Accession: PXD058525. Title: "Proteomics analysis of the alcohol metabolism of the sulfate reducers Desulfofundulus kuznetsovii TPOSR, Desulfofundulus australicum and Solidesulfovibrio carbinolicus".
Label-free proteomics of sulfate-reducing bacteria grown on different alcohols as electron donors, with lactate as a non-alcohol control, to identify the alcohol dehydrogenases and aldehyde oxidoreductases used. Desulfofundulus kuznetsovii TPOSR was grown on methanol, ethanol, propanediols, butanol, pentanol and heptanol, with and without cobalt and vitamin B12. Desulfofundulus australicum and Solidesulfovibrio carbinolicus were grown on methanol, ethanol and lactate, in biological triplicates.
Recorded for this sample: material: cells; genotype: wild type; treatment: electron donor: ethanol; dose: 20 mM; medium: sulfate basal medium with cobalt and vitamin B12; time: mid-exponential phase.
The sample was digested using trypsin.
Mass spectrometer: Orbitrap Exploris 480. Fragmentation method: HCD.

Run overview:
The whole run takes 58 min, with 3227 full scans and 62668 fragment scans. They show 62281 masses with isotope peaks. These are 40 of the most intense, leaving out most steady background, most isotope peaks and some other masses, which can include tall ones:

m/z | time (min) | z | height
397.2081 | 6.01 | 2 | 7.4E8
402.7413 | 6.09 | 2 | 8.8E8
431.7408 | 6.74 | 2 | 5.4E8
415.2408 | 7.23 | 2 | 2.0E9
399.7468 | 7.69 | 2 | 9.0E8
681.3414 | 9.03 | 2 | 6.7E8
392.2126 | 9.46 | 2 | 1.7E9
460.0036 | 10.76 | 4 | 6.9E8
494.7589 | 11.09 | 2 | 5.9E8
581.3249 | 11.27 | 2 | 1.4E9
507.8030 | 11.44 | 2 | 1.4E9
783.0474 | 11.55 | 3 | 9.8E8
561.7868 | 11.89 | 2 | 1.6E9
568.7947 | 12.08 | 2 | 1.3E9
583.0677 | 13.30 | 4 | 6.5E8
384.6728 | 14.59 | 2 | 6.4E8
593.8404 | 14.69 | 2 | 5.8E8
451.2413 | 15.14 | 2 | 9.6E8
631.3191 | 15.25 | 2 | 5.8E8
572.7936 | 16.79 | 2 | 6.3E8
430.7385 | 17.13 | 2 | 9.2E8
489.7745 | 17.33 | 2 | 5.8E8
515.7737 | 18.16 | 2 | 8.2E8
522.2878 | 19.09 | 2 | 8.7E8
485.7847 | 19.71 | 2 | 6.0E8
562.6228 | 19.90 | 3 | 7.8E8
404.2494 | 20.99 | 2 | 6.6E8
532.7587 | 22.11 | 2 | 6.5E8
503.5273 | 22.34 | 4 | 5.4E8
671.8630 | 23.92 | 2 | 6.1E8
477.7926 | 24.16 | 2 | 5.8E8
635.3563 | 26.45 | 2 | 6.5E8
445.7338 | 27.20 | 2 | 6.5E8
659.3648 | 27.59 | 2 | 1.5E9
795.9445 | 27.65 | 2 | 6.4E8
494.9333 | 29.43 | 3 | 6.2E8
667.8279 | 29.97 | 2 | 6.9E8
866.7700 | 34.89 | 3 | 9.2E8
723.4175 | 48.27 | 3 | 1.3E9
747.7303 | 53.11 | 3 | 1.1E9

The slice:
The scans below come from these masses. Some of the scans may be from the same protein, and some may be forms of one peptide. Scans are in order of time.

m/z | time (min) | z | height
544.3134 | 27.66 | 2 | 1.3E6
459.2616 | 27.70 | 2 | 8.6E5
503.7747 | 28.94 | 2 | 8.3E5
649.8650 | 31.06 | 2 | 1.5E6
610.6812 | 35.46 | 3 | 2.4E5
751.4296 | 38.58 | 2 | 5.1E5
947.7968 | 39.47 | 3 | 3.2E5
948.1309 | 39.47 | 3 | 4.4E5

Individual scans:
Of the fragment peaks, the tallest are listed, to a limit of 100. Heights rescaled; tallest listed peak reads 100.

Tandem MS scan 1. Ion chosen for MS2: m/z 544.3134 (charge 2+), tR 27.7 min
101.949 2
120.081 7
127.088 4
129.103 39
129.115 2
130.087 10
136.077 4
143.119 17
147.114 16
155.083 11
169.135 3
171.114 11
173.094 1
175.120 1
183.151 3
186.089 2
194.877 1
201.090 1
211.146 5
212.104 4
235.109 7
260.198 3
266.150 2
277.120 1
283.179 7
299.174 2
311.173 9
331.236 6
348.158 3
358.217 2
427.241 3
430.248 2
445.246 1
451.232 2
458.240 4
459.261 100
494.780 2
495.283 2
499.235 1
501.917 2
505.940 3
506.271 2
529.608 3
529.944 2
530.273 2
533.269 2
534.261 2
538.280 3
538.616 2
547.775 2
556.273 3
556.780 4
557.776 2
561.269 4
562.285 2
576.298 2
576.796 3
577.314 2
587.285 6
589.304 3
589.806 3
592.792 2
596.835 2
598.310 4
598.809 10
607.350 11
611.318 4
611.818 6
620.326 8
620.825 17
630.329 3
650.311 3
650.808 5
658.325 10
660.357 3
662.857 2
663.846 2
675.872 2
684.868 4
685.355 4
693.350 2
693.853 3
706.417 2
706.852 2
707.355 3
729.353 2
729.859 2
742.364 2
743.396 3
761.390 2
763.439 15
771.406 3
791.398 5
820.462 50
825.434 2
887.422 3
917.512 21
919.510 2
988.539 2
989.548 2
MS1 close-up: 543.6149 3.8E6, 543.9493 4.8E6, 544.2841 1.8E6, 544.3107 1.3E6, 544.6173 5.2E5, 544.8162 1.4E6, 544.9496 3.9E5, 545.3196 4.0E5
Rank 1: VAPGGVFEALK
Match confidence: 0.99
Other contenders: none in contention
Assignments: y9^2 = 459.261 | y8 = 820.462 | y1-H2O = 129.103 | y9 = 917.512 | a2 = 143.119 | y1 = 147.114 | y7 = 763.439 | y5 = 607.350 | b2 = 171.114 | internal-PG = 155.083 | y1-NH3 = 130.087 | internal-PGGV = 311.173 | immonium F = 120.081 | y3 = 331.236 | internal-PGGVFE = 587.285 | internal-PG-CO = 127.088 | internal-PGG = 212.104 | internal-PGGVF = 458.240 | y2 = 260.198 | internal-FEA = 348.158 | y6 = 706.417 | y10^2 = 494.780 | internal-EA-CO = 173.094 | internal-EA = 201.090 | internal-FE = 277.120

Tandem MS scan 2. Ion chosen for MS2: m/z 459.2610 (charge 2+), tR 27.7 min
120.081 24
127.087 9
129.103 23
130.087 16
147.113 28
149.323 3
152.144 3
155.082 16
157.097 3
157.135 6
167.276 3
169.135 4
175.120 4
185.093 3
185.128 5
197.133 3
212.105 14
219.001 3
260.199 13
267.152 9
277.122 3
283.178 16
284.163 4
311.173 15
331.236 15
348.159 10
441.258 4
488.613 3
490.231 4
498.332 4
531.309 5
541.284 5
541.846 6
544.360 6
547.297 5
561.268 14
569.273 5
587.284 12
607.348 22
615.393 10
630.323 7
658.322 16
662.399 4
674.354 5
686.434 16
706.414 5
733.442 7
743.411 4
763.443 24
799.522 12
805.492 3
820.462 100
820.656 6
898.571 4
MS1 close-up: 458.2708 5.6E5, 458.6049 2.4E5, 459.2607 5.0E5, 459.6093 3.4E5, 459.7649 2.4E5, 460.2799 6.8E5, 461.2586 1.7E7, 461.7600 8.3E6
Compared with scan 1, this peptide measures about 170.10 Da lighter. Recurring here: that scan's y1, y2, y3, y5, y6, y7 and y8.
Rank 1: PGGVFEALK
Match confidence: 0.99
Other contenders: none in contention
Assignments: y8 = 820.462 | y1 = 147.113 | immonium F = 120.081 | y7 = 763.443 | y1-H2O = 129.103 | y5 = 607.348 | b2 = 155.082 | a4 = 283.178 | y1-NH3 = 130.087 | b7 = 658.322 | b4 = 311.173 | y3 = 331.236 | b3 = 212.105 | y2 = 260.199 | b6 = 587.284 | internal-FEA = 348.159 | a2 = 127.087 | a7 = 630.323 | internal-AL-CO = 157.135 | internal-AL = 185.128 | b6-H2O = 569.273 | y6 = 706.414 | internal-FE = 277.122 | internal-GV = 157.097

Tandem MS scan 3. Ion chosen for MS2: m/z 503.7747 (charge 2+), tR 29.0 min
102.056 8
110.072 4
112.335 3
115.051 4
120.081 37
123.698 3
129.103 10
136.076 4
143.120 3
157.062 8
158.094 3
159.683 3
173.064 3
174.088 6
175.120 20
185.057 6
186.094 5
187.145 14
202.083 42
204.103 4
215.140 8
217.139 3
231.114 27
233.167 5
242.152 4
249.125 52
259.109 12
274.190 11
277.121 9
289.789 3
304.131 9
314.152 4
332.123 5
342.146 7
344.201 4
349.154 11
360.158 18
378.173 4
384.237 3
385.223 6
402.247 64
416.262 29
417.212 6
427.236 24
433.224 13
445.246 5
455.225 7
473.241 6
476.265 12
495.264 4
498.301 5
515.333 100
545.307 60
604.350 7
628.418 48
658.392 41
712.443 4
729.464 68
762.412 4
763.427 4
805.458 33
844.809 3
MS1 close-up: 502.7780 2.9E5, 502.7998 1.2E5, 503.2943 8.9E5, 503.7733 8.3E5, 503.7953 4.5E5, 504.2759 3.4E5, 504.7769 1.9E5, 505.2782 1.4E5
Rank 1: SNFLEGLAR
Match confidence: 0.99
Other contenders: none in contention
Assignments: y5 = 545.307 | b2 = 202.083 | y6 = 658.392 | immonium F = 120.081 | y7 = 805.458 | y4 = 416.262 | y1 = 175.120 | b3 = 349.154 | immonium E = 102.056 | b2-NH3 = 185.057 | a2 = 174.088 | b3-NH3 = 332.123 | internal-GLA = 242.152 | y1-NH3 = 158.094

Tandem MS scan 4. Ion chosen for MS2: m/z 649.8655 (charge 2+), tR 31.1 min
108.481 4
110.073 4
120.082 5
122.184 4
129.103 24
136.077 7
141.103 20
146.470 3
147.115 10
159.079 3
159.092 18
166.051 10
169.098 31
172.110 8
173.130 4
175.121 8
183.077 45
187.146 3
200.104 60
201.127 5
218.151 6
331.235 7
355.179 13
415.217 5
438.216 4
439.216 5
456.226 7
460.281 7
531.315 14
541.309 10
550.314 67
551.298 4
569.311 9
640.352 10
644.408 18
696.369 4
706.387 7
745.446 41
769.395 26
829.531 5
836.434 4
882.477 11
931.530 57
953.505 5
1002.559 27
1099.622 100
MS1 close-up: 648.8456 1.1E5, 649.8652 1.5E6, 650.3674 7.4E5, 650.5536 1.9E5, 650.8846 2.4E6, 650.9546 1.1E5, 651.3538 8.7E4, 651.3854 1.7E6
Rank 1: AQPAWTLAEIAK
Match confidence: 0.99
Other contenders: none in contention
Assignments: y10 = 1099.622 | y10^2 = 550.314 | b2 = 200.104 | y8 = 931.530 | b2-NH3 = 183.077 | y7 = 745.446 | internal-PA = 169.098 | y9 = 1002.559 | y1-H2O = 129.103 | internal-PA-CO = 141.103 | immonium W = 159.092 | y6 = 644.408 | y5 = 531.315 | internal-PAW = 355.179 | y1 = 147.115 | y10-H2O^2 = 541.309 | internal-PAWTLA = 640.352 | internal-PAWTL = 569.311 | a2 = 172.110 | y4 = 460.281 | y3 = 331.235 | internal-PAWT = 456.226 | y2 = 218.151 | y2-NH3 = 201.127

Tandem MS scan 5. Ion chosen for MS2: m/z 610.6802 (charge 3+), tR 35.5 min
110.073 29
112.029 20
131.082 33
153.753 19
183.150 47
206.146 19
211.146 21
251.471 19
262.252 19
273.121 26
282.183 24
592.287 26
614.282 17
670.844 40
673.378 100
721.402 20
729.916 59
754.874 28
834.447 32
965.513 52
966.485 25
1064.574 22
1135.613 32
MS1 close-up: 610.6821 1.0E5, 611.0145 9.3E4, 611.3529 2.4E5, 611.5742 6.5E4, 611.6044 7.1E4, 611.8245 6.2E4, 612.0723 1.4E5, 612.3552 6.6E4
Rank 1: ASNVLPIAVYDALRAEK
Match confidence: 0.90
Other contenders: none in contention
Assignments: y12^2 = 673.378 | y13^2 = 729.916 | y8 = 965.513 | internal-LP-CO = 183.150 | a2 = 131.082 | y10 = 1135.613 | b3 = 273.121 | internal-PIA = 282.183 | y9 = 1064.574 | internal-LP = 211.146 | y13-NH3^2 = 721.402

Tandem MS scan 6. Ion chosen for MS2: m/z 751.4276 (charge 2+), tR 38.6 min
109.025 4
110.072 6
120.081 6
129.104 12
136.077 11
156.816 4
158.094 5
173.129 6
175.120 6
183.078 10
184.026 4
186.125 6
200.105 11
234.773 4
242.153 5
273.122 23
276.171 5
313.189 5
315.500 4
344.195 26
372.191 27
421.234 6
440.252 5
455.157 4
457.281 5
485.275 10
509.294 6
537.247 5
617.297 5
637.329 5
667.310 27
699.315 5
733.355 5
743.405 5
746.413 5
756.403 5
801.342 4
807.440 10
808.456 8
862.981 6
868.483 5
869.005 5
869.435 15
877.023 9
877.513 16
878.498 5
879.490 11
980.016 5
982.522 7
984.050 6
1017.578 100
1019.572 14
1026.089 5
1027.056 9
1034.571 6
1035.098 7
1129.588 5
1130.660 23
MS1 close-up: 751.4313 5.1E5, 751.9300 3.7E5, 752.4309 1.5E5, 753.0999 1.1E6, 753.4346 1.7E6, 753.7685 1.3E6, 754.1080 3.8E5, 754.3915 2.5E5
Relative to scan 5, this peptide measures about 328.18 Da lighter. Recurring here: that scan's b3. Shifted by that mass, divided by the ion's charge: scan 5's y8 to 637.329 (y5 here), y10 to 807.440 (y7 here), y12^2 to 509.294 (y9^2 here).
Rank 1: ASNVLPIAVYDALR
Match confidence: 0.90
Other contenders: none in contention
Assignments: y9 = 1017.578 | b4 = 372.191 | a4 = 344.195 | y10 = 1130.660 | b3 = 273.122 | immonium Y = 136.077 | y7 = 807.440 | b5 = 485.275 | y1 = 175.120 | y9^2 = 509.294 | y5 = 637.329 | y1-NH3 = 158.094 | a5 = 457.281

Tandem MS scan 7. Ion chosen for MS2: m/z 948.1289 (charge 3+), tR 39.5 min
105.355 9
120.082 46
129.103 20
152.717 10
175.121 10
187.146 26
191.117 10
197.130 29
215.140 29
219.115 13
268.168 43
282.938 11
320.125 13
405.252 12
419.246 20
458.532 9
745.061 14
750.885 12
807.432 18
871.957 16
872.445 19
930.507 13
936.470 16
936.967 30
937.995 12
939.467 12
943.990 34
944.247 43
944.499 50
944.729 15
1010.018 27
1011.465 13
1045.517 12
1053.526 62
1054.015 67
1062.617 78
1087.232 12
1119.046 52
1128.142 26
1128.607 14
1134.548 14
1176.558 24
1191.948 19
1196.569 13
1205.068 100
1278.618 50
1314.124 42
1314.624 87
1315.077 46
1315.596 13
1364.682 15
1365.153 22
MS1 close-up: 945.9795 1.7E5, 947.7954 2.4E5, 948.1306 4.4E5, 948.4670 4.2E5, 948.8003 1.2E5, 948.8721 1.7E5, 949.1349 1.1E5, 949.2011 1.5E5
Rank 1: ITAFGDMSFEELALENNRTPADIMR as its M+1 isotope
Match confidence: 0.99
Other contenders: none in contention
Assignments: y21^2 = 1205.068 | y23^2+i = 1314.624 | y18^2 = 1053.526 | b20^2 = 1119.046 | y22^2 = 1278.618 | immonium F = 120.082 | b3-H2O = 268.168 | y23^2 = 1314.124 | y16^2+i = 936.967 | b2-H2O = 197.130 | b2 = 215.140 | y17^2 = 1010.018 | a2 = 187.146 | y20^2 = 1176.558 | y3 = 419.246 | y14^2 = 807.432 | y16^2 = 936.470 | y15^2 = 871.957 | b18-NH3^2 = 1011.465 | internal-FGD = 320.125 | y21-NH3^2 = 1196.569 | internal-AF = 219.115 | y13^2 = 750.885 | internal-AF-CO = 191.117 | y1 = 175.121

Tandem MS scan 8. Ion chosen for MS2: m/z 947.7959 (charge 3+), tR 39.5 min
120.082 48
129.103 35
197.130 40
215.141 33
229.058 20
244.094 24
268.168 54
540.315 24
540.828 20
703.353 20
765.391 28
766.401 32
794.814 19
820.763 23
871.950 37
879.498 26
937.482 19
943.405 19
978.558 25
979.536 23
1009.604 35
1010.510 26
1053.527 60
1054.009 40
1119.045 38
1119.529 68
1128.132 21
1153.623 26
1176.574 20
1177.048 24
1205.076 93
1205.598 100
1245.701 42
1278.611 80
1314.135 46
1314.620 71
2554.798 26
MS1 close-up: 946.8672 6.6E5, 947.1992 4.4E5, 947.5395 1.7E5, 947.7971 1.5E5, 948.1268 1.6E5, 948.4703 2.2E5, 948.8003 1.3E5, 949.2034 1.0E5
Rank 1: ITAFGDMSFEELALENNRTPADIMR
Match confidence: 0.90
Other contenders: none in contention
Assignments: y21^2 = 1205.076 | y22^2 = 1278.611 | y18^2 = 1053.527 | b3-H2O = 268.168 | immonium F = 120.082 | y23^2 = 1314.135 | b2-H2O = 197.130 | b20^2 = 1119.045 | y15^2 = 871.950 | b2 = 215.141 | y20^2 = 1176.574

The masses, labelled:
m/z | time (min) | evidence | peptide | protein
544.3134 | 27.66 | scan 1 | VAPGGVFEALK | Flavinylation-associated cytochrome domain-containing protein (A0A4P6HI78)
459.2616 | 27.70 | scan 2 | PGGVFEALK | Flavinylation-associated cytochrome domain-containing protein (A0A4P6HI78)
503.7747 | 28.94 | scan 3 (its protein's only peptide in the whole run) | SNFLEGLAR | Metallophosphoesterase (A0A4P6HHH2) (rests on one peptide)
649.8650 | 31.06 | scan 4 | AQPAWTLAEIAK | Flavinylation-associated cytochrome domain-containing protein (A0A4P6HI78)
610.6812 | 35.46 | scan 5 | ASNVLPIAVYDALRAEK | Flavinylation-associated cytochrome domain-containing protein (A0A4P6HI78)
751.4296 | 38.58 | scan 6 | ASNVLPIAVYDALR | Flavinylation-associated cytochrome domain-containing protein (A0A4P6HI78)
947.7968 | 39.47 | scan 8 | ITAFGDMSFEELALENNRTPADIMR | Flavinylation-associated cytochrome domain-containing protein (A0A4P6HI78)
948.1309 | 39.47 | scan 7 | ITAFGDMSFEELALENNRTPADIMR as its M+1 isotope | Flavinylation-associated cytochrome domain-containing protein (A0A4P6HI78)

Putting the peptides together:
- Scans 1, 2, 4, 5, 6, 7 and 8: 6 peptides of Flavinylation-associated cytochrome domain-containing protein (C3Y92_02755, A0A4P6HI78, Solidesulfovibrio carbinolicus). These scans cover residues 185-195, 248-276 and 474-498 of its 503 residues.